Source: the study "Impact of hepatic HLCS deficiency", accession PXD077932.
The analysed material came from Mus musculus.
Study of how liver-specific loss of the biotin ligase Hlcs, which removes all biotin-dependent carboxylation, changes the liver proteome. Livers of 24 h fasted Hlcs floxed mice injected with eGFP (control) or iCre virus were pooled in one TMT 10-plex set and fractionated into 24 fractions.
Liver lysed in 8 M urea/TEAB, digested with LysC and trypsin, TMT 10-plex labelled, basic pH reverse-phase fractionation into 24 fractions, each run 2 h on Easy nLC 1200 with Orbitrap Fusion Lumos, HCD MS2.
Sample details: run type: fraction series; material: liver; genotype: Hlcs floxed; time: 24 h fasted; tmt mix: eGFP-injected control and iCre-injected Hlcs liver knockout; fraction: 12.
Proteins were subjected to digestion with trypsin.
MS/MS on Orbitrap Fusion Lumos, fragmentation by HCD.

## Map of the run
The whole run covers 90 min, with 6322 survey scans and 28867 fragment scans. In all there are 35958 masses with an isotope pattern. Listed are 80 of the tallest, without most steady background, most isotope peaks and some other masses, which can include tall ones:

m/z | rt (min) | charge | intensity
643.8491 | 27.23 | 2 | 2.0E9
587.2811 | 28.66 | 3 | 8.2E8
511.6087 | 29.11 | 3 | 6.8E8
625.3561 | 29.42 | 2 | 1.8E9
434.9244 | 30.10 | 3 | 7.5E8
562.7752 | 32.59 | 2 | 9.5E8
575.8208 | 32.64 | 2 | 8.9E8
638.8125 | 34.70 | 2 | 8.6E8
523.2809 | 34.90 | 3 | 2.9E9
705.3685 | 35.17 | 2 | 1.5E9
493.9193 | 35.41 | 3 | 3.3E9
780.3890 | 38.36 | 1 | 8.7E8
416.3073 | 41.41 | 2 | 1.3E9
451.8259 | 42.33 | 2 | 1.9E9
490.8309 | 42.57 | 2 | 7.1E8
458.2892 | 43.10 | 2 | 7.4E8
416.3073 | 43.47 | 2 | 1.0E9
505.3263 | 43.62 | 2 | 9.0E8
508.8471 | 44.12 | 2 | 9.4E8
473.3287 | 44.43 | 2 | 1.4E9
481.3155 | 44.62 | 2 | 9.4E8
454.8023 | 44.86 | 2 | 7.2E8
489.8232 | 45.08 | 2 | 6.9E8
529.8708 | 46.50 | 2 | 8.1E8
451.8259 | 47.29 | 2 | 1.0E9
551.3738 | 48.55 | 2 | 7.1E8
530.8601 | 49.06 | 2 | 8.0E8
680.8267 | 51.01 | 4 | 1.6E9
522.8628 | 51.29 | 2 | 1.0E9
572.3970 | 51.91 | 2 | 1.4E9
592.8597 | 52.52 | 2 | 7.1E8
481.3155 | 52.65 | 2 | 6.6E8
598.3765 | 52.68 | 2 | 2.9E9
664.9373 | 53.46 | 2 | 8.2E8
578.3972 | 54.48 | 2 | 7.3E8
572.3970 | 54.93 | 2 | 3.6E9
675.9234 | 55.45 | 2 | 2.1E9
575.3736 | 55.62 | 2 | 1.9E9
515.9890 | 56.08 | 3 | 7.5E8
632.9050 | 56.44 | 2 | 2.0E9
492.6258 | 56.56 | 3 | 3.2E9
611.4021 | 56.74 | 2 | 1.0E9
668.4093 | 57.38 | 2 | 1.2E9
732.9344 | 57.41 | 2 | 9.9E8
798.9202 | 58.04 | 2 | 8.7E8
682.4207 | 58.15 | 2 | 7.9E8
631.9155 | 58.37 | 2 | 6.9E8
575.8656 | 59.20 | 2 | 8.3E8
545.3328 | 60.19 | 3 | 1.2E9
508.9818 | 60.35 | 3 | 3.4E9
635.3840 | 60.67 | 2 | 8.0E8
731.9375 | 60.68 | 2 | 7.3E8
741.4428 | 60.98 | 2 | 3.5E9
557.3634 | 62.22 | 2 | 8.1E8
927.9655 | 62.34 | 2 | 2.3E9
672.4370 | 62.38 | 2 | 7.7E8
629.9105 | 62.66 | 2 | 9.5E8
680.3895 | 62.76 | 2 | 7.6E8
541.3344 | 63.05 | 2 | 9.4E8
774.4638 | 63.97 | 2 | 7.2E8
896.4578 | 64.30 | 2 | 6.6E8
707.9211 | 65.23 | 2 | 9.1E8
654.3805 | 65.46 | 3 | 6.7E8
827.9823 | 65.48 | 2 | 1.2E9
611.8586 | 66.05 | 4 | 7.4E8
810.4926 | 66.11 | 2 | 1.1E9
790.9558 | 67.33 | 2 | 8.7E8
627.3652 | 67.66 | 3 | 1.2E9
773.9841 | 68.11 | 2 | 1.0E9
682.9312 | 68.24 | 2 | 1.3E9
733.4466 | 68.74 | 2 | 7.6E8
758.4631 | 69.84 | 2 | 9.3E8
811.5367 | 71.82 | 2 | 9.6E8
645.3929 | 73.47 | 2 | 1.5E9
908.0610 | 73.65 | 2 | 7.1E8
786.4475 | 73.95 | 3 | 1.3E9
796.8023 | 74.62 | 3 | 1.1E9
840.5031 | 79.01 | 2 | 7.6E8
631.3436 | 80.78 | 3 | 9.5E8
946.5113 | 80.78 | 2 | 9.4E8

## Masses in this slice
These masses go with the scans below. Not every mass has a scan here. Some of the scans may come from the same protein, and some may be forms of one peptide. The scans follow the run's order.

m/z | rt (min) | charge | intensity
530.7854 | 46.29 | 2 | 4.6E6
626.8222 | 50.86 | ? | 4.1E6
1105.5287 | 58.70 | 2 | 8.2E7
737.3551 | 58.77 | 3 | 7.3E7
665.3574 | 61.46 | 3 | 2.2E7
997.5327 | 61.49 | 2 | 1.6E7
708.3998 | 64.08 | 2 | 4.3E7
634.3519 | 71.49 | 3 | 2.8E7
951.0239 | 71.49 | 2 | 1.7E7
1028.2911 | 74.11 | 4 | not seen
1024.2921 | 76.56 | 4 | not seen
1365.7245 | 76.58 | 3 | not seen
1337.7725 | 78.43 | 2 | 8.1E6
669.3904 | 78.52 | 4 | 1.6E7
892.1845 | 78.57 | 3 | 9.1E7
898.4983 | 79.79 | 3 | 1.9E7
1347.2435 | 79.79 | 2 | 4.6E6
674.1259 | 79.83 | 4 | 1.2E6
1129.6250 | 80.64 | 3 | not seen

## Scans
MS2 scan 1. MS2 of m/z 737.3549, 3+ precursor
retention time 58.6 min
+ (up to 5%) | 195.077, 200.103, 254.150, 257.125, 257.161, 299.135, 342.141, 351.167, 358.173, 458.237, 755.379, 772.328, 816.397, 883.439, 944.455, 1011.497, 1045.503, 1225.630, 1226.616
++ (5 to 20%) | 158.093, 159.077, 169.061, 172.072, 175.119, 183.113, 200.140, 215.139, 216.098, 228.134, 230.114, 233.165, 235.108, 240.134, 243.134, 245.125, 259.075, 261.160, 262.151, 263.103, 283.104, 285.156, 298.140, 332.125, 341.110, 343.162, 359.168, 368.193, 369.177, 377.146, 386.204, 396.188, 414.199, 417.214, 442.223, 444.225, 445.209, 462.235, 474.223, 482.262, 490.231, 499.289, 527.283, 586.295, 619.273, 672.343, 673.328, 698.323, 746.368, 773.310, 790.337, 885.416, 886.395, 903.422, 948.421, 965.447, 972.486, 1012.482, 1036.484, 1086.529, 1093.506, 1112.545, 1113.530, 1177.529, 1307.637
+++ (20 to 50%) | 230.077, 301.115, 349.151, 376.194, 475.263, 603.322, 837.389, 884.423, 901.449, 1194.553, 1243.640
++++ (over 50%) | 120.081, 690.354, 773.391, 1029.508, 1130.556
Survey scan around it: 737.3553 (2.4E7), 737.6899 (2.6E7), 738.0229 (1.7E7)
First choice: GGDFLEGNIITGAQM[Oxidation]SQVNSR
Est. probability: 99%
Identified fragments: immonium F (120.081), y1-NH3 (158.093), int TG (159.077), int GN (172.072), y1 (175.119), int AQ (200.103), int NI-CO (200.140), int IT (215.139), int SQ (216.098), int NI (228.134), b3 (230.077), int TGA (230.114), int FL-CO (233.165), int DF-CO (235.108), int LE (243.134), y2-NH3 (245.125), int GAQ (257.125), int FL (261.160), y2 (262.151), int DF (263.103), int EGN-H2O (283.104), int GNI (285.156), int EGN (301.115), a4 (349.151), int TGAQ (358.173), y3-NH3 (359.168), y3 (376.194), b4 (377.146), int LEGN (414.199), y4-NH3 (458.237), a5 (462.235), y8-H2O^2 (474.223), y4 (475.263), b5 (490.231), y5-NH3 (586.295), y5 (603.322), b6 (619.273), y6-H2O (672.343), y6-NH3 (673.328), y6 (690.354), b8-H2O (772.328), b8-NH3 (773.310), y7-CH4SO (773.391), b8 (790.337), y7 (837.389), b9-H2O (885.416), b9-NH3 (886.395), y8-CH4SO (901.449), b9 (903.422), y8-NH3 (948.421), y8 (965.447), y9-CH4SO (972.486), y10-CH4SO (1029.508), y9 (1036.484), y10 (1093.506), y11-CH4SO (1130.556), y11-NH3 (1177.529), y11 (1194.553), y12-CH4SO (1243.640), y12 (1307.637)

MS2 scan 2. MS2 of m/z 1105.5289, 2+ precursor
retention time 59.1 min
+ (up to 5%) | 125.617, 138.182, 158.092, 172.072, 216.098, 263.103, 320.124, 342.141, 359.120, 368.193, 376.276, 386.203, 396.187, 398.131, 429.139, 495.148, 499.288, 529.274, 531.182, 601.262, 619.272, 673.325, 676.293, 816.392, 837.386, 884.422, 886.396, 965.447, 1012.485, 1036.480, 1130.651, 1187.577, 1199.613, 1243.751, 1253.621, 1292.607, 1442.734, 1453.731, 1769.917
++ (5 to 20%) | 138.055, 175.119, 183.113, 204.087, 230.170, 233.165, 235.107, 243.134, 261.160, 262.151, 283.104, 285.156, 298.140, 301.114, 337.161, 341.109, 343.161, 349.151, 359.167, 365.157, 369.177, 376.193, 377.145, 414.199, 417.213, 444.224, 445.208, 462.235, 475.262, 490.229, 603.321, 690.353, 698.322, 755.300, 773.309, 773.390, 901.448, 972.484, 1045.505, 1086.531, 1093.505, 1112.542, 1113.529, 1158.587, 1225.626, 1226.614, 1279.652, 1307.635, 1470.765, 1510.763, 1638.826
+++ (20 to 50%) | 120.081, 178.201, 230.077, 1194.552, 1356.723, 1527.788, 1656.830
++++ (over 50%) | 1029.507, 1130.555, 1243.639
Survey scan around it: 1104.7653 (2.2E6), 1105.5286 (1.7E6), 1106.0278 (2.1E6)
Same neutral mass as scan 1, at another charge. Recurring here: that scan's y5, y6, y7, y8, y9, y10, y11 and y12.
First choice: GGDFLEGNIITGAQM[Oxidation]SQVNSR
Est. probability: 99%
Identified fragments: immonium F (120.081), y1-NH3 (158.092), y1 (175.119), b3 (230.077), y2 (262.151), int EGN-H2O (283.104), int GNI (285.156), int EGN (301.114), int GDF (320.124), a4 (349.151), y3-NH3 (359.167), y3 (376.193), b4 (377.145), int LEGN (414.199), a5 (462.235), y4 (475.262), b5 (490.229), b6-H2O (601.262), y5 (603.321), b6 (619.272), y6-NH3 (673.325), b7 (676.293), y6 (690.353), b8-NH3 (773.309), y7-CH4SO (773.390), y7 (837.386), b9-NH3 (886.396), y8-CH4SO (901.448), y8 (965.447), y9-CH4SO (972.484), y10-CH4SO (1029.507), y9 (1036.480), y10 (1093.505), y11-CH4SO (1130.555), y11 (1194.552), y12-CH4SO (1243.639), y12 (1307.635), y13-CH4SO (1356.723), y14-CH4SO (1470.765), y15-CH4SO (1527.788), y16-CH4SO (1656.830), y17-CH4SO (1769.917)

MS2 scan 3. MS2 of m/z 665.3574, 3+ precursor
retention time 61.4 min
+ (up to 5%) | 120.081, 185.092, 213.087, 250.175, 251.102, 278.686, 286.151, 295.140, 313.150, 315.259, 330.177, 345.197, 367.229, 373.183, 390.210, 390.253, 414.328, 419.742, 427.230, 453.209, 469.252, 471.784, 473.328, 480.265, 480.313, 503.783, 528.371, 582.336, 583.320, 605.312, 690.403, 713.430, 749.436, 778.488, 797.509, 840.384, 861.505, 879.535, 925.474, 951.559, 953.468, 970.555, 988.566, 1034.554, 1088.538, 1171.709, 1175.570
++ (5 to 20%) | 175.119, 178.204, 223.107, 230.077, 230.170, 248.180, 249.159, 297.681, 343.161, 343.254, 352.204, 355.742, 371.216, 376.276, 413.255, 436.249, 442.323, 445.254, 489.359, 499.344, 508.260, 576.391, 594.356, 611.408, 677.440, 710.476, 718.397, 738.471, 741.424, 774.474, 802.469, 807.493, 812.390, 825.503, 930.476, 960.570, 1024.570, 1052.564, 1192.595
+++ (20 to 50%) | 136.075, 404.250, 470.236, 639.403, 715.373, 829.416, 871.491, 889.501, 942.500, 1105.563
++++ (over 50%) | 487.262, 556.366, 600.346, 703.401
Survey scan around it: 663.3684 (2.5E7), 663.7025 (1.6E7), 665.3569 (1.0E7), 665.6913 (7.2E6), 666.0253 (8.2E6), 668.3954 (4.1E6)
First choice: [TMT6plex]-LVGGM[Oxidation]VSYLNDLPSQR
Est. probability: 99%
Identified fragments: immonium Y (136.075), y1 (175.119), int PS (185.092), int SY-CO (223.107), int ND (230.077), whole tag (230.170), int SY (251.102), y2-NH3 (286.151), int PSQ-H2O (295.140), int PSQ (313.150), a1 (315.259), int LND (343.161), b1 (343.254), y3-NH3 (373.183), y3 (390.210), a2 (414.328), b2 (442.323), y4-H2O (469.252), y4-NH3 (470.236), y4 (487.262), b3 (499.344), a4 (528.371), b4 (556.366), y5-H2O (582.336), y5-NH3 (583.320), y5 (600.346), b5-CH4SO (639.403), b5 (703.401), y6 (715.373), b6-CH4SO (738.471), a6 (774.474), b6 (802.469), y7-NH3 (812.390), b7-CH4SO (825.503), y7 (829.416), a7 (861.505), b7-H2O (871.491), b7 (889.501), y8-NH3 (925.474), y8 (942.500), b8-CH4SO (988.566), a8 (1024.570), b8-H2O (1034.554), b8 (1052.564), y9-NH3 (1088.538), y9 (1105.563), y10-NH3 (1175.570), y10 (1192.595)

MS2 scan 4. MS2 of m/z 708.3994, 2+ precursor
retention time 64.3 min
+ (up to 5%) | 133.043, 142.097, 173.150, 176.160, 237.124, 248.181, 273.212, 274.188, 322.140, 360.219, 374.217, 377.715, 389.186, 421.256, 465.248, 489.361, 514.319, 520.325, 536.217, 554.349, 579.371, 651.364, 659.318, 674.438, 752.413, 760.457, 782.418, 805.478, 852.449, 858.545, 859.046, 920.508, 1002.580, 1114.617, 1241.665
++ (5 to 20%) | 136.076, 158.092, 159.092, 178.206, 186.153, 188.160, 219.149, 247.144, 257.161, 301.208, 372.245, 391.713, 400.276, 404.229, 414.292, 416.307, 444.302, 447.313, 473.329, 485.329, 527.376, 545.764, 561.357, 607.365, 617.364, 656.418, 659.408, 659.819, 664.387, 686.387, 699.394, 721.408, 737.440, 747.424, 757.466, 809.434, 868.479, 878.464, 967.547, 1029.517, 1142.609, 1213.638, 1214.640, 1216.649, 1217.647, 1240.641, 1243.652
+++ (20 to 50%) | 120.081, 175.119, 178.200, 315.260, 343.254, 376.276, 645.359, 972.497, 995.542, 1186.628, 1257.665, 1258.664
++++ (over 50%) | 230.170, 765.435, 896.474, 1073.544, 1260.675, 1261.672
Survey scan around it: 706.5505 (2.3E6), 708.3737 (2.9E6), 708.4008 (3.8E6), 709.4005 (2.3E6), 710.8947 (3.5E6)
First choice: [TMT6plex]-LTYGTMVFVR
Est. probability: 99%
Identified fragments: immonium F (120.081), immonium Y (136.076), y1-NH3 (158.092), y1 (175.119), int VF-CO (219.149), whole tag (230.170), int VF (247.144), y2-NH3 (257.161), y2 (274.188), a1 (315.260), int TYG (322.140), b1 (343.254), int GTMV (389.186), y3-NH3 (404.229), a2 (416.307), y3 (421.256), b2 (444.302), y4 (520.325), a3 (579.371), b3 (607.365), y5 (651.364), b4 (664.387), prec-H2O^2 (699.394), a5 (737.440), b5-H2O (747.424), y6 (752.413), b5 (765.435), y7 (809.434), a6 (868.479), b6-H2O (878.464), b6 (896.474), a7 (967.547), y8 (972.497), b7 (995.542), y9 (1073.544), a8 (1114.617), b8 (1142.609)

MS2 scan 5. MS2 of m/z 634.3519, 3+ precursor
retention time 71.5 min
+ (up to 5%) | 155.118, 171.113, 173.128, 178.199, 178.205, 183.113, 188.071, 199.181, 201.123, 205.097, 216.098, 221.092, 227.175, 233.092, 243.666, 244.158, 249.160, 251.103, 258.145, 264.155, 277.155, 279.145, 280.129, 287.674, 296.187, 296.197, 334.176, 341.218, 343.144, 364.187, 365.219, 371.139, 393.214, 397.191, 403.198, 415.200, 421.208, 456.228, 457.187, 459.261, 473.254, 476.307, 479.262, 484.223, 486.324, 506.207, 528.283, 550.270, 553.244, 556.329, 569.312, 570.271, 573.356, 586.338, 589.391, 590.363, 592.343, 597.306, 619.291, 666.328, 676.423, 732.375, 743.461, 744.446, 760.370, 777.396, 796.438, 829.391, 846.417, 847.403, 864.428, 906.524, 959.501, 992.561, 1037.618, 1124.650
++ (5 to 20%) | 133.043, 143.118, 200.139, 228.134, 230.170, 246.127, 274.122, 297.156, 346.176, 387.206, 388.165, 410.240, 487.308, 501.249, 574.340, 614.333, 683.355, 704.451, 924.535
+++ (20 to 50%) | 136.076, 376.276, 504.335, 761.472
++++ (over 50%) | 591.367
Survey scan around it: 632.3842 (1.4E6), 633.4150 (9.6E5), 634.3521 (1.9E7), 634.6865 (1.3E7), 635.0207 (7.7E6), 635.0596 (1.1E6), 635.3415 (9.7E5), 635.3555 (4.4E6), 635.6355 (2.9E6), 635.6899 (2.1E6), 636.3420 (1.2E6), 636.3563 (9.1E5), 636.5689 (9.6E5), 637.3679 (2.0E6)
First choice: NLC[Carbamidomethyl]LLYSLYGISQK[TMT6plex]
Est. probability: 99%
Identified fragments: immonium C(cam) (133.043), immonium Y (136.076), int GI-CO (143.118), int GI (171.113), int SL-CO (173.128), int SL-H2O (183.113), int LL-CO (199.181), a2 (200.139), int SL (201.123), int SQ (216.098), int YG (221.092), int LL (227.175), b2 (228.134), whole tag (230.170), int YS-H2O (233.092), y2-NH3^2 (244.158), int LC[Carbamidomethyl]-CO (246.127), int LY-CO (249.160), int YS (251.103), int GIS (258.145), int LC[Carbamidomethyl] (274.122), int LY (277.155), y3-NH3^2 (287.674), y3^2 (296.187), int LYG (334.176), int LYS-H2O (346.176), int LYS (364.187), b3-NH3 (371.139), y1 (376.276), int LC[Carbamidomethyl]L (387.206), b3 (388.165), int SLYG (421.208), a4 (473.254), b4-NH3 (484.223), y2-H2O (486.324), y2-NH3 (487.308), b4 (501.249), y2 (504.335), int C[Carbamidomethyl]LLY (550.270), y3-H2O (573.356), y3-NH3 (574.340), a5 (586.338), y3 (591.367), b5-NH3 (597.306), b5 (614.333), y4 (704.451), y5-H2O (743.461), y5-NH3 (744.446), b6-NH3 (760.370), y5 (761.472), b6 (777.396), b7-H2O (846.417), b7-NH3 (847.403), b7 (864.428), y6-H2O (906.524), y6 (924.535), b8-H2O (959.501), y7 (1037.618), y8 (1124.650)

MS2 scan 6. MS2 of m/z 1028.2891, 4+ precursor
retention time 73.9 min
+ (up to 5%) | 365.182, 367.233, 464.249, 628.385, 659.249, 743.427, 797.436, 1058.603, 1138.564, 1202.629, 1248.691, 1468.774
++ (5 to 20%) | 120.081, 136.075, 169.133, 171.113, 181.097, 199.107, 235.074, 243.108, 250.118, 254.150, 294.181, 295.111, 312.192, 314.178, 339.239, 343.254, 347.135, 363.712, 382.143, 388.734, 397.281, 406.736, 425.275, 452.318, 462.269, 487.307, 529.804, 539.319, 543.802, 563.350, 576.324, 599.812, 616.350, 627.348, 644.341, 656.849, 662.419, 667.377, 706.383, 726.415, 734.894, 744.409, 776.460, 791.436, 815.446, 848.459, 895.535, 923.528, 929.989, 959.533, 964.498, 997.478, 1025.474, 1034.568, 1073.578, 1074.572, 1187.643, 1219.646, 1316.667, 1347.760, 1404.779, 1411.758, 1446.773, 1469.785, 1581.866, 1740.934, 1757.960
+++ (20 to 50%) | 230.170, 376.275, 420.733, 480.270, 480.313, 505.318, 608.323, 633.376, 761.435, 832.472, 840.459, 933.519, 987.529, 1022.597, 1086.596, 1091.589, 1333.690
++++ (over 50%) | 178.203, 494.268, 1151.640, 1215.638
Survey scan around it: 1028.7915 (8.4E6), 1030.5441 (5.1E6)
First choice: [TMT6plex]-LHM[Oxidation]VNFVEPVGLNYSM[Oxidation]FIPTLLNQGTTAQQEK[TMT6plex]
Est. probability: 99%
Identified fragments: immonium F (120.081), immonium Y (136.075), int GL (171.113), int PT-H2O (181.097), int PT (199.107), whole tag (230.170), int SM[Oxidation] (235.074), int NQ (243.108), int PVG (254.150), int IPT-H2O (294.181), int M[Oxidation]F (295.111), int IPT (312.192), b3^2 (314.178), b1 (343.254), b4^2 (363.712), int PVGL (367.233), y1 (376.275), int SM[Oxidation]F (382.143), b5^2 (420.733), int IPTL (425.275), a2 (452.318), b2 (480.313), y2-H2O (487.307), b6^2 (494.268), y2 (505.318), int PTLLN (539.319), b7^2 (543.802), b3-CH4SO (563.350), b8-NH3^2 (599.812), b8^2 (608.323), y3-NH3 (616.350), b3 (627.348), y3 (633.376), int PVGLNY (644.341), b9^2 (656.849), b4-CH4SO (662.419), int PTLLNQ (667.377), b10^2 (706.383), b4 (726.415), b11^2 (734.894), y4-H2O (743.427), y4-NH3 (744.409), y4 (761.435), b5-CH4SO (776.460), b12^2 (791.436), y5-NH3 (815.446), y5 (832.472), b5 (840.459), b13^2 (848.459), b6-CH4SO (923.528), b14^2 (929.989), y6 (933.519), a6 (959.533), b15-H2O^2 (964.498), b6 (987.529), b7-CH4SO (1022.597), y7 (1034.568), a7 (1058.603), y8-H2O (1073.578), y8-H2O 13C (1074.572), b7 (1086.596), y8 (1091.589), b8-CH4SO (1151.640), a8 (1187.643), y9-NH3 (1202.629), b8 (1215.638), y9 (1219.646), b9-CH4SO (1248.691), y10-NH3 (1316.667), y10 (1333.690), b10-CH4SO (1347.760), b11-CH4SO (1404.779), b10 (1411.758), y11 (1446.773), b11 (1468.774), b11 13C (1469.785), b12 (1581.866), y14-NH3 (1740.934), y14 (1757.960)

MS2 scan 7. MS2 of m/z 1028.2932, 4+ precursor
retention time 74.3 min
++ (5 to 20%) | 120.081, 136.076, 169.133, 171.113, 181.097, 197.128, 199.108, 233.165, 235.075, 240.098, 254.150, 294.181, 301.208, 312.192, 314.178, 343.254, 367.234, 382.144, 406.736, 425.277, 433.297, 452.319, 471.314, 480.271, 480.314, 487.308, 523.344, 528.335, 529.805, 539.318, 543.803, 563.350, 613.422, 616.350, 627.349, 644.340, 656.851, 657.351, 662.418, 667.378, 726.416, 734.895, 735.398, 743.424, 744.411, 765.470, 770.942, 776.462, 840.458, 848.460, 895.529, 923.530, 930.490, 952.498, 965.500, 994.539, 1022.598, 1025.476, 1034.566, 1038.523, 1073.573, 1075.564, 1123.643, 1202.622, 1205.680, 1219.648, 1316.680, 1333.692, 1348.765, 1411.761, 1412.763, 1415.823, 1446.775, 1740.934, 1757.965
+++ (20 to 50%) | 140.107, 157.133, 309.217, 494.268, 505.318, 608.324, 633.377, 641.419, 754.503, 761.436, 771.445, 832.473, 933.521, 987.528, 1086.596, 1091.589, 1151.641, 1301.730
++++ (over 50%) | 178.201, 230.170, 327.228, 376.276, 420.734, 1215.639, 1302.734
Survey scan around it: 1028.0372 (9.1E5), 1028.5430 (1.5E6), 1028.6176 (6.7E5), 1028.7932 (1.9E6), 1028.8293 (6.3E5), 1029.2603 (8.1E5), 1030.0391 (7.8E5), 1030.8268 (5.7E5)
Same precursor as scan 6 and at about the same time. The peaks in common include scan 6's y5, y6, y7, y8, y9, y10, y11 and y14.
First choice: [TMT6plex]-LHM[Oxidation]VNFVEPVGLNYSM[Oxidation]FIPTLLNQGTTAQQEK[TMT6plex]
Est. probability: 99%
Identified fragments: immonium F (120.081), immonium Y (136.076), int PV-CO (169.133), int GL (171.113), int PT-H2O (181.097), int PV (197.128), int PT (199.108), whole tag (230.170), int SM[Oxidation] (235.075), int PVG (254.150), int IPT-H2O (294.181), int IPT (312.192), b3^2 (314.178), b1 (343.254), int PVGL (367.234), y1 (376.276), int SM[Oxidation]F (382.144), b5^2 (420.734), int IPTL (425.277), a2 (452.319), b2 (480.314), y2-H2O (487.308), b6^2 (494.268), y2 (505.318), int PTLLN (539.318), b7^2 (543.803), b3-CH4SO (563.350), b8^2 (608.324), y3-NH3 (616.350), b3 (627.349), y3 (633.377), int PVGLNY (644.340), b9^2 (656.851), b9^2 13C (657.351), b4-CH4SO (662.418), int PTLLNQ (667.378), b4 (726.416), b11^2 (734.895), b11^2 13C (735.398), y4-H2O (743.424), y4-NH3 (744.411), y4 (761.436), b5-CH4SO (776.462), y5 (832.473), b5 (840.458), b13^2 (848.460), b6-CH4SO (923.530), y6 (933.521), b6 (987.528), b7-CH4SO (1022.598), y7 (1034.566), y8-H2O (1073.573), b7 (1086.596), y8 (1091.589), b8-CH4SO (1151.641), y9-NH3 (1202.622), b8 (1215.639), y9 (1219.648), y10 (1333.692), b10 (1411.761), b10 13C (1412.763), y11 (1446.775), y14-NH3 (1740.934), y14 (1757.965)

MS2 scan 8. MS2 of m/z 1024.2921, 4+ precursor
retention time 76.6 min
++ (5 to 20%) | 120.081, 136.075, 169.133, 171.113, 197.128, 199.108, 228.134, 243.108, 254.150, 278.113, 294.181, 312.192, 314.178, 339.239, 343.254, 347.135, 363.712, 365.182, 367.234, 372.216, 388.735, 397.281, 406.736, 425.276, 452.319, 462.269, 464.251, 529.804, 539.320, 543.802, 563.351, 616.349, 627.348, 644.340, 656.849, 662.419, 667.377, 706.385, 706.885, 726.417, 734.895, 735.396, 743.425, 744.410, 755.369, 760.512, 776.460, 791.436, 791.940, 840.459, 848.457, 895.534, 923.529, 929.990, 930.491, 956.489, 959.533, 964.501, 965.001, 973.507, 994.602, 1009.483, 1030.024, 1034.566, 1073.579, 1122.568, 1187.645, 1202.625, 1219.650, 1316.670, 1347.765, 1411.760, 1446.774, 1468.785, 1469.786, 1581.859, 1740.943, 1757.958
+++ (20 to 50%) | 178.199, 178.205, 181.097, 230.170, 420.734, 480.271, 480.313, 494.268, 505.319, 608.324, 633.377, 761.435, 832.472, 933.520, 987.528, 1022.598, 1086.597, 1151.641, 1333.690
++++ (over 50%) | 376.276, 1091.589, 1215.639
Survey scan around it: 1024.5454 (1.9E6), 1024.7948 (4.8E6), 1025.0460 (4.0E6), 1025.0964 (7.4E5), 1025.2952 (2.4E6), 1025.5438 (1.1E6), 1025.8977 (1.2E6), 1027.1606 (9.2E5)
Relative to scan 6, this peptide measures about 15.99 Da lighter. The peaks in common include scan 6's y5, y6, y7, y8, y9, y10, y11 and y14.
First choice: [TMT6plex]-LHM[Oxidation]VNFVEPVGLNYSMFIPTLLNQGTTAQQEK[TMT6plex]
Est. probability: 99%
Identified fragments: immonium F (120.081), immonium Y (136.075), int PV-CO (169.133), int GL (171.113), int PT-H2O (181.097), int PV (197.128), int PT (199.108), int LN (228.134), whole tag (230.170), int NQ (243.108), int PVG (254.150), int NY (278.113), int IPT-H2O (294.181), int IPT (312.192), b3^2 (314.178), b1 (343.254), b4^2 (363.712), int PVGL (367.234), y4-H2O^2 (372.216), y1 (376.276), b5^2 (420.734), int IPTL (425.276), a2 (452.319), b2 (480.313), b6^2 (494.268), y2 (505.319), int PTLLN (539.320), b7^2 (543.802), b3-CH4SO (563.351), b8^2 (608.324), y3-NH3 (616.349), b3 (627.348), y3 (633.377), int PVGLNY (644.340), b9^2 (656.849), b4-CH4SO (662.419), int PTLLNQ (667.377), b10^2 (706.385), b10^2 13C (706.885), b4 (726.417), b11^2 (734.895), b11^2 13C (735.396), y4-H2O (743.425), y4-NH3 (744.410), y4 (761.435), b5-CH4SO (776.460), b12^2 (791.436), b12^2 13C (791.940), y5 (832.472), b5 (840.459), b13^2 (848.457), b6-CH4SO (923.529), b14^2 (929.990), b14^2 13C (930.491), y6 (933.520), a6 (959.533), b15-H2O^2 (964.501), b15-NH3^2 (965.001), b15^2 (973.507), b6 (987.528), b7-CH4SO (1022.598), b16-H2O^2 (1030.024), y7 (1034.566), y8-H2O (1073.579), b7 (1086.597), y8 (1091.589), b8-CH4SO (1151.641), a8 (1187.645), y9-NH3 (1202.625), b8 (1215.639), y9 (1219.650), y10-NH3 (1316.670), y10 (1333.690), b10-CH4SO (1347.765), b10 (1411.760), y11 (1446.774), b11 (1468.785), b11 13C (1469.786), b12 (1581.859), y14-NH3 (1740.943), y14 (1757.958)

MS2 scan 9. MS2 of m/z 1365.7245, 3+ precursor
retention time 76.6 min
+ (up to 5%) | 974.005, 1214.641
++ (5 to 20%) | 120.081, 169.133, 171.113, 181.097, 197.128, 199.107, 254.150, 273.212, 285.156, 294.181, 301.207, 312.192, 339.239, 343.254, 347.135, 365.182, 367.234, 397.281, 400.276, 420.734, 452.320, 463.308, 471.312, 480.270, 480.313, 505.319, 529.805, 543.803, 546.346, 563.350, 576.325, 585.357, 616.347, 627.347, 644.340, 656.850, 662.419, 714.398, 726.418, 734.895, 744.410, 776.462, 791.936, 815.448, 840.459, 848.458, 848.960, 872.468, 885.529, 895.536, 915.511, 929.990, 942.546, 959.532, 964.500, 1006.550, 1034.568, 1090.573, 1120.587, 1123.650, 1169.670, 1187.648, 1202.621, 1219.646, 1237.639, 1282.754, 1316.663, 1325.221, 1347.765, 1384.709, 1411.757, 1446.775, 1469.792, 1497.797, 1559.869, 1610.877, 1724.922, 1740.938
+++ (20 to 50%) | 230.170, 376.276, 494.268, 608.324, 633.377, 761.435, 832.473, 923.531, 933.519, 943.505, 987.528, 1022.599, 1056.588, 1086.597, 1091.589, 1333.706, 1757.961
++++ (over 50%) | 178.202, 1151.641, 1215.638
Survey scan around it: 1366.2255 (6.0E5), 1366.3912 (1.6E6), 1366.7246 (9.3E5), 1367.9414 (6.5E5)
First choice: [TMT6plex]-LHM[Oxidation]VNFVEPVGLNYSMFIPTLLNQGTTAQQEK[TMT6plex] isolated at M+1
Est. probability: 99%
Identified fragments: immonium F (120.081), int PV-CO (169.133), int GL (171.113), int PT-H2O (181.097), int PV (197.128), int PT (199.107), whole tag (230.170), int PVG (254.150), int GLN (285.156), int IPT-H2O (294.181), int IPT (312.192), b1 (343.254), int PVGL (367.234), y1 (376.276), b5^2 (420.734), a2 (452.320), b2 (480.313), b6^2 (494.268), y2 (505.319), b7^2 (543.803), b3-CH4SO (563.350), b8^2 (608.324), y3-NH3 (616.347), b3 (627.347), y3 (633.377), int PVGLNY (644.340), b9^2 (656.850), b4-CH4SO (662.419), b4 (726.418), b11^2 (734.895), y4-NH3 (744.410), y4 (761.435), b5-CH4SO (776.462), y5-NH3 (815.448), y5 (832.473), b5 (840.459), b13^2 (848.458), b13^2 13C (848.960), y6-H2O (915.511), b6-CH4SO (923.531), b14^2 (929.990), y6 (933.519), a6 (959.532), b15-H2O^2 (964.500), b6 (987.528), b7-CH4SO (1022.599), y7 (1034.568), b7 (1086.597), y8 (1091.589), b8-CH4SO (1151.641), a8 (1187.648), y9-NH3 (1202.621), b8 (1215.638), y9 (1219.646), y10-NH3 (1316.663), b10-CH4SO (1347.765), b10 (1411.757), y11 (1446.775), y12 (1559.869), y14-NH3 (1740.938), y14 (1757.961)

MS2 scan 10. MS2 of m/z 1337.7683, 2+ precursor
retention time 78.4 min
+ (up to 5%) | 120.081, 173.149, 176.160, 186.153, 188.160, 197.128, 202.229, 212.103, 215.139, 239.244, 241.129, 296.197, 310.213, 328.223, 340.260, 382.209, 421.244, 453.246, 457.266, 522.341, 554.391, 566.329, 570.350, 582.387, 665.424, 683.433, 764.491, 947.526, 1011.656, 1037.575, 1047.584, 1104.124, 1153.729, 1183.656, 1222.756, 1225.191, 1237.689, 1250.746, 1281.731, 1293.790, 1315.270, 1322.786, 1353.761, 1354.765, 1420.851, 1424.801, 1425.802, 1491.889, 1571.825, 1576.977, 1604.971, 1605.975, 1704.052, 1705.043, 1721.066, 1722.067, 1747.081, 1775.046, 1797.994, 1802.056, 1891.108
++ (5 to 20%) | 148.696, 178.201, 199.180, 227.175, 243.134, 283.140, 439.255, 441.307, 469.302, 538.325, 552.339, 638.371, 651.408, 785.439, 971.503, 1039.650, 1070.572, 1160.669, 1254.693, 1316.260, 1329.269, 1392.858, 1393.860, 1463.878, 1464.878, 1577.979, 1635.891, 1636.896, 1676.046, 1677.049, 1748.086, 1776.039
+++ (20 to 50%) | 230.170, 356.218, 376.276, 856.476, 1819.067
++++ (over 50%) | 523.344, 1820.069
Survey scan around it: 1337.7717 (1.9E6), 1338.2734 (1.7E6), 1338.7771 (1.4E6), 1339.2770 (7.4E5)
First choice: ILELLTVTRPNAVALVDAFDFK[TMT6plex]
Est. probability: 99%
Identified fragments: immonium F (120.081), int LT-H2O (197.128), a2 (199.180), int PN (212.103), int LT (215.139), b2 (227.175), whole tag (230.170), int LE (243.134), int PNA (283.140), a3 (328.223), b3 (356.218), y1 (376.276), int PNAV (382.209), a4 (441.307), int PNAVA (453.246), int ELLT (457.266), b4 (469.302), y2 (523.344), a5 (554.391), int PNAVAL (566.329), b5 (582.387), y3 (638.371), b6-H2O (665.424), b6 (683.433), b7-H2O (764.491), y4 (785.439), y5 (856.476), y6 (971.503), a9 (1011.656), b9 (1039.650), y7 (1070.572), y8 (1183.656), a11 (1222.756), b11 (1250.746), y9 (1254.693), prec-NH3^2 (1329.269), y10 (1353.761), y10 13C (1354.765), a13 (1392.858), a13 13C (1393.860), b13 (1420.851), y11 (1424.801), y11 13C (1425.802), b14 (1491.889), a15 (1576.977), a15 13C (1577.979), b15 (1604.971), b15 13C (1605.975), y13 (1635.891), y13 13C (1636.896), a16 (1676.046), b16 (1704.052), b16 13C (1705.043), b17-NH3 (1802.056), b17 (1819.067), b17 13C (1820.069)

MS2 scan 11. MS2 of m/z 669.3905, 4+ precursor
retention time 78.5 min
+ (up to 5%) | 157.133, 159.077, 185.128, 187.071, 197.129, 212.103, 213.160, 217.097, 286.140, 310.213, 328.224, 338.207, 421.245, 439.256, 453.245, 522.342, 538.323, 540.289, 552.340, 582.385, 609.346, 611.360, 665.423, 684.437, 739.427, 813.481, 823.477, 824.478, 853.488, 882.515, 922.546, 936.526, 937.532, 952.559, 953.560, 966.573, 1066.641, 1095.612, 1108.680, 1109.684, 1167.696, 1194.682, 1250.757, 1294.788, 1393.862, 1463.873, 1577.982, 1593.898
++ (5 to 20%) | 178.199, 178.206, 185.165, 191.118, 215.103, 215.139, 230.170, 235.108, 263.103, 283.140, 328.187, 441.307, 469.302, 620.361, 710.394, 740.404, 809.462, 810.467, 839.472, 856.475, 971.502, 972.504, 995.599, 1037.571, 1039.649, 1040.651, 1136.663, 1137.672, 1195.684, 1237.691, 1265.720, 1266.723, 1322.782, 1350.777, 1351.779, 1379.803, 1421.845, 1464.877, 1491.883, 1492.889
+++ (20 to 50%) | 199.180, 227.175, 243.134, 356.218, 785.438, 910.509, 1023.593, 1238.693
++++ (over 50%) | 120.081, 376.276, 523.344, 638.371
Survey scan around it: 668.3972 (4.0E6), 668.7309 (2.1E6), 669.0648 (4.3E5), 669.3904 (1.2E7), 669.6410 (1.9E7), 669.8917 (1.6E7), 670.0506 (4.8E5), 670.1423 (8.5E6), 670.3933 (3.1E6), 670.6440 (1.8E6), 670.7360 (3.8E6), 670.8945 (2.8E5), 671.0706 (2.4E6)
Same neutral mass as scan 10, in a different charge state and at about the same time. Recurring here: scan 10's b11, b14, y1, y2, y3, y4, y5 and y6.
First choice: ILELLTVTRPNAVALVDAFDFK[TMT6plex]
Est. probability: 99%
Identified fragments: immonium F (120.081), int AL-CO (157.133), int DA-CO (159.077), int AL (185.128), int LV-CO (185.165), int DA (187.071), int LT-H2O (197.129), a2 (199.180), int PN (212.103), int LV (213.160), int VD (215.103), int LT (215.139), b2 (227.175), whole tag (230.170), int FD-CO (235.108), int LE (243.134), int FD (263.103), int PNA (283.140), int VDA (286.140), int LVD (328.187), a3 (328.224), b3-H2O (338.207), b3 (356.218), y1 (376.276), a4 (441.307), int PNAVA (453.245), b4 (469.302), y2 (523.344), b5 (582.385), y3-H2O (620.361), y3 (638.371), b6-H2O (665.423), y4 (785.438), y5 (856.475), y6 (971.502), y6 13C (972.504), b9 (1039.649), b9 13C (1040.651), b11 (1250.757), b14 (1491.883)

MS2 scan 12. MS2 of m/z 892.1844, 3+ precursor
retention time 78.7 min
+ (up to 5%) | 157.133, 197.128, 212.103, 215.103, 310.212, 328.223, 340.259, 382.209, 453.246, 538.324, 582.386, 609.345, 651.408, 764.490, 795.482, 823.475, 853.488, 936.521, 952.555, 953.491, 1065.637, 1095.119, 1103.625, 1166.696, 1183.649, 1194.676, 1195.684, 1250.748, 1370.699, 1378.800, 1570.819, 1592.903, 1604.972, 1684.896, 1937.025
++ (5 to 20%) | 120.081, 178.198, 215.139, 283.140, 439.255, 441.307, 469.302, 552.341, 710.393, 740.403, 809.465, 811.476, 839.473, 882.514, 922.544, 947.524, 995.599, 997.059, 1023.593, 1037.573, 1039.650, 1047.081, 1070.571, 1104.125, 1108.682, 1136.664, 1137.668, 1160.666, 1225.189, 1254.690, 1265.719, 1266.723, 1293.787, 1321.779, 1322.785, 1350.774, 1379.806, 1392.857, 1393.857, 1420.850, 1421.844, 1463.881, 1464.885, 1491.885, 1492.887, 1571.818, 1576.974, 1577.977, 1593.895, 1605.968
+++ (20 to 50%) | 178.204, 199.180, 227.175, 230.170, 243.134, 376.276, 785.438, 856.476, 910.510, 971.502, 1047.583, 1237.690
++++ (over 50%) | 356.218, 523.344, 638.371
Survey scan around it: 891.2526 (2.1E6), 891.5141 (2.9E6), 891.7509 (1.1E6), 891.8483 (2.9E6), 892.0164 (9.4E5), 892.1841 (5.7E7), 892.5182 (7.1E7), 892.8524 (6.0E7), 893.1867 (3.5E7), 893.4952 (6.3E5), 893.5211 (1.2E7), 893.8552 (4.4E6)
The same neutral mass as scan 11, at another charge and at about the same time. Recurring here: scan 11's b11, b14, y1, y2, y3, y4, y5 and y6.
First choice: ILELLTVTRPNAVALVDAFDFK[TMT6plex]
Est. probability: 99%
Identified fragments: immonium F (120.081), int LT-H2O (197.128), a2 (199.180), int PN (212.103), int VD (215.103), int LT (215.139), b2 (227.175), whole tag (230.170), int LE (243.134), int PNA (283.140), a3 (328.223), b3 (356.218), y1 (376.276), int PNAV (382.209), a4 (441.307), int PNAVA (453.246), b4 (469.302), y2 (523.344), b5 (582.386), y3 (638.371), b7-H2O (764.490), y4 (785.438), y5 (856.476), y6-H2O (953.491), y6 (971.502), b9 (1039.650), y17^2 (1047.081), y7 (1070.571), y18-NH3^2 (1095.119), y18^2 (1103.625), y8 (1183.649), b11 (1250.748), y9 (1254.690), a12 (1293.787), b12 (1321.779), b12 13C (1322.785), a13 (1392.857), a13 13C (1393.857), b13 (1420.850), b13 13C (1421.844), b14 (1491.885), b14 13C (1492.887), a15 (1576.974), a15 13C (1577.977), b15 (1604.972)

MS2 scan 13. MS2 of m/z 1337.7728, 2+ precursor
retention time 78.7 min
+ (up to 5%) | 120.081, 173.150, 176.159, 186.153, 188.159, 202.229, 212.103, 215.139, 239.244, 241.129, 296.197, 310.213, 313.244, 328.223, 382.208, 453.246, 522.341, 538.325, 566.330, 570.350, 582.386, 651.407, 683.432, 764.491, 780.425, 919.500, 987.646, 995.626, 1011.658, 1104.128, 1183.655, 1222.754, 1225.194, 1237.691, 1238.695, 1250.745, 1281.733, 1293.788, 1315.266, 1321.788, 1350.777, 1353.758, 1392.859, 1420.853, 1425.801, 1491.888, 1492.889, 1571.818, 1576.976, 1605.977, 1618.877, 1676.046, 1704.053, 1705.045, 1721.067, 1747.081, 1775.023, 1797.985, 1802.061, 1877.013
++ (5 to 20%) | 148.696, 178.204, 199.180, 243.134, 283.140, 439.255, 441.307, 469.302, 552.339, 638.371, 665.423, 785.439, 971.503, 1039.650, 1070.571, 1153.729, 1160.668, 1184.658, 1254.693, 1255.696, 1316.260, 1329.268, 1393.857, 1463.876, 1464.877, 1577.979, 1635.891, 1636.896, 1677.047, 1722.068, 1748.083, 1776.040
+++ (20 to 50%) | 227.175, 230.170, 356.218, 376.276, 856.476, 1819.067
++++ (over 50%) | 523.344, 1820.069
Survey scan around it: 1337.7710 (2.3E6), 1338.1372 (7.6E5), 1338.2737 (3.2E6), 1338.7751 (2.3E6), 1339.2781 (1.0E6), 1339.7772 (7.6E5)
Same neutral mass as scan 12, in a different charge state and at about the same time. Recurring here: that scan's y2, y3, y4, y5, y6, y7, y8 and y9.
First choice: ILELLTVTRPNAVALVDAFDFK[TMT6plex]
Est. probability: 99%
Identified fragments: immonium F (120.081), a2 (199.180), int PN (212.103), int LT (215.139), b2 (227.175), whole tag (230.170), int LE (243.134), int PNA (283.140), a3 (328.223), b3 (356.218), y1 (376.276), int PNAV (382.208), a4 (441.307), int PNAVA (453.246), b4 (469.302), y2 (523.344), int PNAVAL (566.330), b5 (582.386), y3 (638.371), b6-H2O (665.423), b6 (683.432), b7-H2O (764.491), y4 (785.439), y5 (856.476), y6 (971.503), a9 (1011.658), b9 (1039.650), y7 (1070.571), y8 (1183.655), y8 13C (1184.658), a11 (1222.754), b11 (1250.745), y9 (1254.693), y9 13C (1255.696), a12 (1293.788), b12 (1321.788), prec-NH3^2 (1329.268), y10 (1353.758), a13 (1392.859), a13 13C (1393.857), b13 (1420.853), b14 (1491.888), y13-NH3 (1618.877), y13 (1635.891), y13 13C (1636.896), a16 (1676.046), b16 (1704.053), b16 13C (1705.045), b17 (1819.067)

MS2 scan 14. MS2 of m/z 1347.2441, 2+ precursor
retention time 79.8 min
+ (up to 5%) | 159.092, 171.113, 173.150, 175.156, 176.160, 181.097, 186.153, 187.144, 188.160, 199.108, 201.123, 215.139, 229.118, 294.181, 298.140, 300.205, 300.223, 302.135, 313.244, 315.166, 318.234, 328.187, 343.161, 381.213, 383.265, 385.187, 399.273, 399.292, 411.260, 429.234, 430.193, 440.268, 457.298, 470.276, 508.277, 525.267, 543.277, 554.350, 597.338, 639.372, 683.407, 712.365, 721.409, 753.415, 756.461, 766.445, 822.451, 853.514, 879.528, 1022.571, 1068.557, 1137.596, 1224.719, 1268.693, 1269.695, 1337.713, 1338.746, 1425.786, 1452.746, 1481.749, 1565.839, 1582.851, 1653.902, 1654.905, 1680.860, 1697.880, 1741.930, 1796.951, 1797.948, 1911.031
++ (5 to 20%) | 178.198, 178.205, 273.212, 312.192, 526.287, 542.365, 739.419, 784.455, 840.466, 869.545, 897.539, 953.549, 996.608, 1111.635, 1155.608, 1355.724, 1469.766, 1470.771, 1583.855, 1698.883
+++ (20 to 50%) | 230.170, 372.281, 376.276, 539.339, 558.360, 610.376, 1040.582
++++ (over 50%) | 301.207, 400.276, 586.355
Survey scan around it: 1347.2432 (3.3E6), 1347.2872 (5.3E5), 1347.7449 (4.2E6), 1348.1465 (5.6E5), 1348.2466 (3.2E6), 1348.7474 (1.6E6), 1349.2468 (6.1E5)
First choice: [TMT6plex]-AVWPTLVDINSLDSLTEAYK[TMT6plex]
Est. probability: 99%
Identified fragments: immonium W (159.092), int PT-CO (171.113), int PT-H2O (181.097), int TL-CO (187.144), int PT (199.108), int SL (201.123), int TL (215.139), int DI (229.118), whole tag (230.170), a1 (273.212), int PTL-H2O (294.181), b1 (301.207), int TEA (302.135), int PTL (312.192), int INS (315.166), int LVD (328.187), int DIN (343.161), a2 (372.281), y1 (376.276), int WPT (385.187), b2 (400.276), int PTLV (411.260), int TLVD (429.234), int DINS (430.193), int PTLVD (526.287), y2 (539.339), a3 (558.360), b3 (586.355), y3 (610.376), int PTLVDI (639.372), b4 (683.407), y4-H2O (721.409), y4 (739.419), a5 (756.461), b5-H2O (766.445), b5 (784.455), y5-H2O (822.451), y5 (840.466), a6 (869.545), b6-H2O (879.528), b6 (897.539), y6 (953.549), b7 (996.608), y7-H2O (1022.571), y7 (1040.582), b8 (1111.635), y8-H2O (1137.596), y8 (1155.608), b9 (1224.719), y9 (1268.693), y9 13C (1269.695), y10-H2O (1337.713), y10 (1355.724), b11 (1425.786), y11-NH3 (1452.746), y11 (1469.766), y11 13C (1470.771), y12-NH3 (1565.839), y12 (1582.851), y12 13C (1583.855), b13 (1653.902), b13 13C (1654.905), y13-NH3 (1680.860), y13 (1697.880), y13 13C (1698.883), y14 (1796.951), y14 13C (1797.948)

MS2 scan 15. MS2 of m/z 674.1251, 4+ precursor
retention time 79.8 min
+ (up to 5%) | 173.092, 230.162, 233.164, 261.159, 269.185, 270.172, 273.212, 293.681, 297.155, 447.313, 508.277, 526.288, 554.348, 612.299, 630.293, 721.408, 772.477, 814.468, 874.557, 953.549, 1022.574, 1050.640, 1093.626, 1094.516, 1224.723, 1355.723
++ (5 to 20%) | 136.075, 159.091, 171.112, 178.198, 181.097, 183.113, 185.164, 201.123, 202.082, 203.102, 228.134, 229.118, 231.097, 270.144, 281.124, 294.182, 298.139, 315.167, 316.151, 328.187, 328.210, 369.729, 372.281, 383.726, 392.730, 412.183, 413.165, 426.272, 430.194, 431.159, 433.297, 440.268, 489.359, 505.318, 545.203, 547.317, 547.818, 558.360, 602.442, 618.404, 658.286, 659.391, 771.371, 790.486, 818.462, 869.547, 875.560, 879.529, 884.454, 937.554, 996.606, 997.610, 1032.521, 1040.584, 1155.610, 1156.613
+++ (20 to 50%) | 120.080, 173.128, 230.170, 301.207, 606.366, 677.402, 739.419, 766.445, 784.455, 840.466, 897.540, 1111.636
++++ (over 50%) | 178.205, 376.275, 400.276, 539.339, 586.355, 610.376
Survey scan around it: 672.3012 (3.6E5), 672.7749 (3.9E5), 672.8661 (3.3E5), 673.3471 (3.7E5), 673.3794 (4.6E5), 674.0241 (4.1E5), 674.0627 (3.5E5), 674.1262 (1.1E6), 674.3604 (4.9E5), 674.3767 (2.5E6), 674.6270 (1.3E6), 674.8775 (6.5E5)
Same neutral mass as scan 14, at another charge and at about the same time. The peaks in common include that scan's y2, y3, y4, y5, y6, y7, y8 and y10.
First choice: [TMT6plex]-AVWPTLVDINSLDSLTEAYK[TMT6plex]
Est. probability: 99%
Identified fragments: immonium Y (136.075), immonium W (159.091), int SL-CO (173.128), int SL-H2O (183.113), int SL (201.123), int NS (202.082), int TE-CO (203.102), int IN (228.134), int DI (229.118), whole tag (230.170), int TE (231.097), y2^2 (270.172), a1 (273.212), int INS-H2O (297.155), int SLD-H2O (298.139), b1 (301.207), int INS (315.167), int SLD (316.151), int LVD (328.187), a2 (372.281), y1 (376.275), b2 (400.276), int DINS (430.194), int PTLVD (526.288), y2 (539.339), a3 (558.360), b3 (586.355), y3 (610.376), y4-H2O (721.408), y4 (739.419), b5-H2O (766.445), b5 (784.455), y5 (840.466), a6 (869.547), b6-H2O (879.529), b6 (897.540), y6 (953.549), b7 (996.606), y7-H2O (1022.574), y7 (1040.584), b8-H2O (1093.626), b8 (1111.636), y8 (1155.610), y8 13C (1156.613), b9 (1224.723), y10 (1355.723)

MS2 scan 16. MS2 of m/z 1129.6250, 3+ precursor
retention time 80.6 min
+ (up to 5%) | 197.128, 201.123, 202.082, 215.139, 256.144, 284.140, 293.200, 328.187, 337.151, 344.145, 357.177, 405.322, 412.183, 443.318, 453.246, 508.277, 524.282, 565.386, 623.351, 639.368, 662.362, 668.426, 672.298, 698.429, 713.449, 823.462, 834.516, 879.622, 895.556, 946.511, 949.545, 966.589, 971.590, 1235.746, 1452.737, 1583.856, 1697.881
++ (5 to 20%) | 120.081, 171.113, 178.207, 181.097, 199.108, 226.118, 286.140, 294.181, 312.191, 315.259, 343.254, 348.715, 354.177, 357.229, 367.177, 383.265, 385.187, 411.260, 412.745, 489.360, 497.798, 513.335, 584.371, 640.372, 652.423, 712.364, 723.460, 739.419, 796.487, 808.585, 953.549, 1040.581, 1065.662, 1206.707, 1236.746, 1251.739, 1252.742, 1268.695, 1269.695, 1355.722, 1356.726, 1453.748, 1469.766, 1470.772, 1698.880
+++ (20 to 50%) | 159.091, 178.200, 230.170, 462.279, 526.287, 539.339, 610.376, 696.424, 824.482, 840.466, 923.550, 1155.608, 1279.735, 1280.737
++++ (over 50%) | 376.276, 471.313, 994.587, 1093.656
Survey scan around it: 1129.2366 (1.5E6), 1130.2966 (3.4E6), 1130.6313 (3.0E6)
Compared with scan 14, the neutral mass is about 693.38 Da heavier. The peaks in common include scan 14's y5, y6, y7, y8, y9, y10, y11 and y13. Shifted by that mass: scan 14's b1 to 994.587 (b7 here), b2 to 1093.656 (b8 here), b3 to 1279.735 (b9 here).
First choice: [TMT6plex]-IQPQQVAVWPTLVDINSLDSLTEAYK[TMT6plex]
Est. probability: 99%
Identified fragments: immonium W (159.091), int VA (171.113), int PT-H2O (181.097), int TL-H2O (197.128), int PT (199.108), int SL (201.123), int NS (202.082), int TL (215.139), int QP (226.118), whole tag (230.170), int WP-CO (256.144), int WP (284.140), int PTL-H2O (294.181), int PTL (312.191), a1 (315.259), int LVD (328.187), b1 (343.254), int QPQ (354.177), int WPT-H2O (367.177), y1 (376.276), int WPT (385.187), int PTLV (411.260), a2 (443.318), int PQQV (453.246), b2 (471.313), int PQQVA (524.282), int PTLVD (526.287), y2 (539.339), y3 (610.376), int PQQVAV (623.351), int PTLVDI (639.368), a4 (668.426), b4 (696.424), y4 (739.419), a5 (796.487), b5 (824.482), y5 (840.466), a6 (895.556), b6 (923.550), y15-H2O^2 (946.511), y6 (953.549), a7 (966.589), b7 (994.587), y7 (1040.581), a8 (1065.662), b8 (1093.656), y8 (1155.608), a9 (1251.739), a9 13C (1252.742), y9 (1268.695), y9 13C (1269.695), b9 (1279.735), b9 13C (1280.737), y10 (1355.722), y10 13C (1356.726), y11-NH3 (1452.737), y11-NH3 13C (1453.748), y11 (1469.766), y11 13C (1470.772), y13 (1697.881), y13 13C (1698.880)

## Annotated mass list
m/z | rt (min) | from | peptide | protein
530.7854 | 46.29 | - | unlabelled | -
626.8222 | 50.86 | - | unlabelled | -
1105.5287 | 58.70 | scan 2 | GGDFLEGNIITGAQM[Oxidation]SQVNSR | Acox1
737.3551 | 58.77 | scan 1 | GGDFLEGNIITGAQM[Oxidation]SQVNSR | Acox1
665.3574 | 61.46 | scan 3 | [TMT6plex]-LVGGM[Oxidation]VSYLNDLPSQR | Acox1
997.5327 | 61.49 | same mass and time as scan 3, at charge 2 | [TMT6plex]-LVGGM[Oxidation]VSYLNDLPSQR | Acox1
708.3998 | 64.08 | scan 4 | [TMT6plex]-LTYGTMVFVR | Acox1
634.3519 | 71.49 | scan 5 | NLC[Carbamidomethyl]LLYSLYGISQK[TMT6plex] | Acox1
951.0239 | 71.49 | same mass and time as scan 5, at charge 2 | NLC[Carbamidomethyl]LLYSLYGISQK[TMT6plex] | Acox1
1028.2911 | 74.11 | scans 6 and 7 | [TMT6plex]-LHM[Oxidation]VNFVEPVGLNYSM[Oxidation]FIPTLLNQGTTAQQEK[TMT6plex] | Acox1
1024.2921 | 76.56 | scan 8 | [TMT6plex]-LHM[Oxidation]VNFVEPVGLNYSMFIPTLLNQGTTAQQEK[TMT6plex] | Acox1
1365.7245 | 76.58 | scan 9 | [TMT6plex]-LHM[Oxidation]VNFVEPVGLNYSMFIPTLLNQGTTAQQEK[TMT6plex] isolated at M+1 | Acox1
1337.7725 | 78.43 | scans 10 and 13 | ILELLTVTRPNAVALVDAFDFK[TMT6plex] | Acox1
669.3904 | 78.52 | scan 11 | ILELLTVTRPNAVALVDAFDFK[TMT6plex] | Acox1
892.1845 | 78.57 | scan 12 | ILELLTVTRPNAVALVDAFDFK[TMT6plex] | Acox1
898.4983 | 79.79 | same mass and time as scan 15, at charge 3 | [TMT6plex]-AVWPTLVDINSLDSLTEAYK[TMT6plex] | Acox1
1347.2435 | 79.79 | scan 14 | [TMT6plex]-AVWPTLVDINSLDSLTEAYK[TMT6plex] | Acox1
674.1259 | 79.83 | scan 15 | [TMT6plex]-AVWPTLVDINSLDSLTEAYK[TMT6plex] | Acox1
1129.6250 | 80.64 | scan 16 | [TMT6plex]-IQPQQVAVWPTLVDINSLDSLTEAYK[TMT6plex] | Acox1

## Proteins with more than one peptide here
- Scans 1, 2, 3, 4, 5, 6, 7, 8, 9, 10, 11, 12, 13, 14, 15 and 16: 8 peptides of Peroxisomal acyl-coenzyme A oxidase 1 (Acox1, Q9R0H0). These scans cover residues 91-122, 273-282, 447-488 and 557-613 of its 661 residues.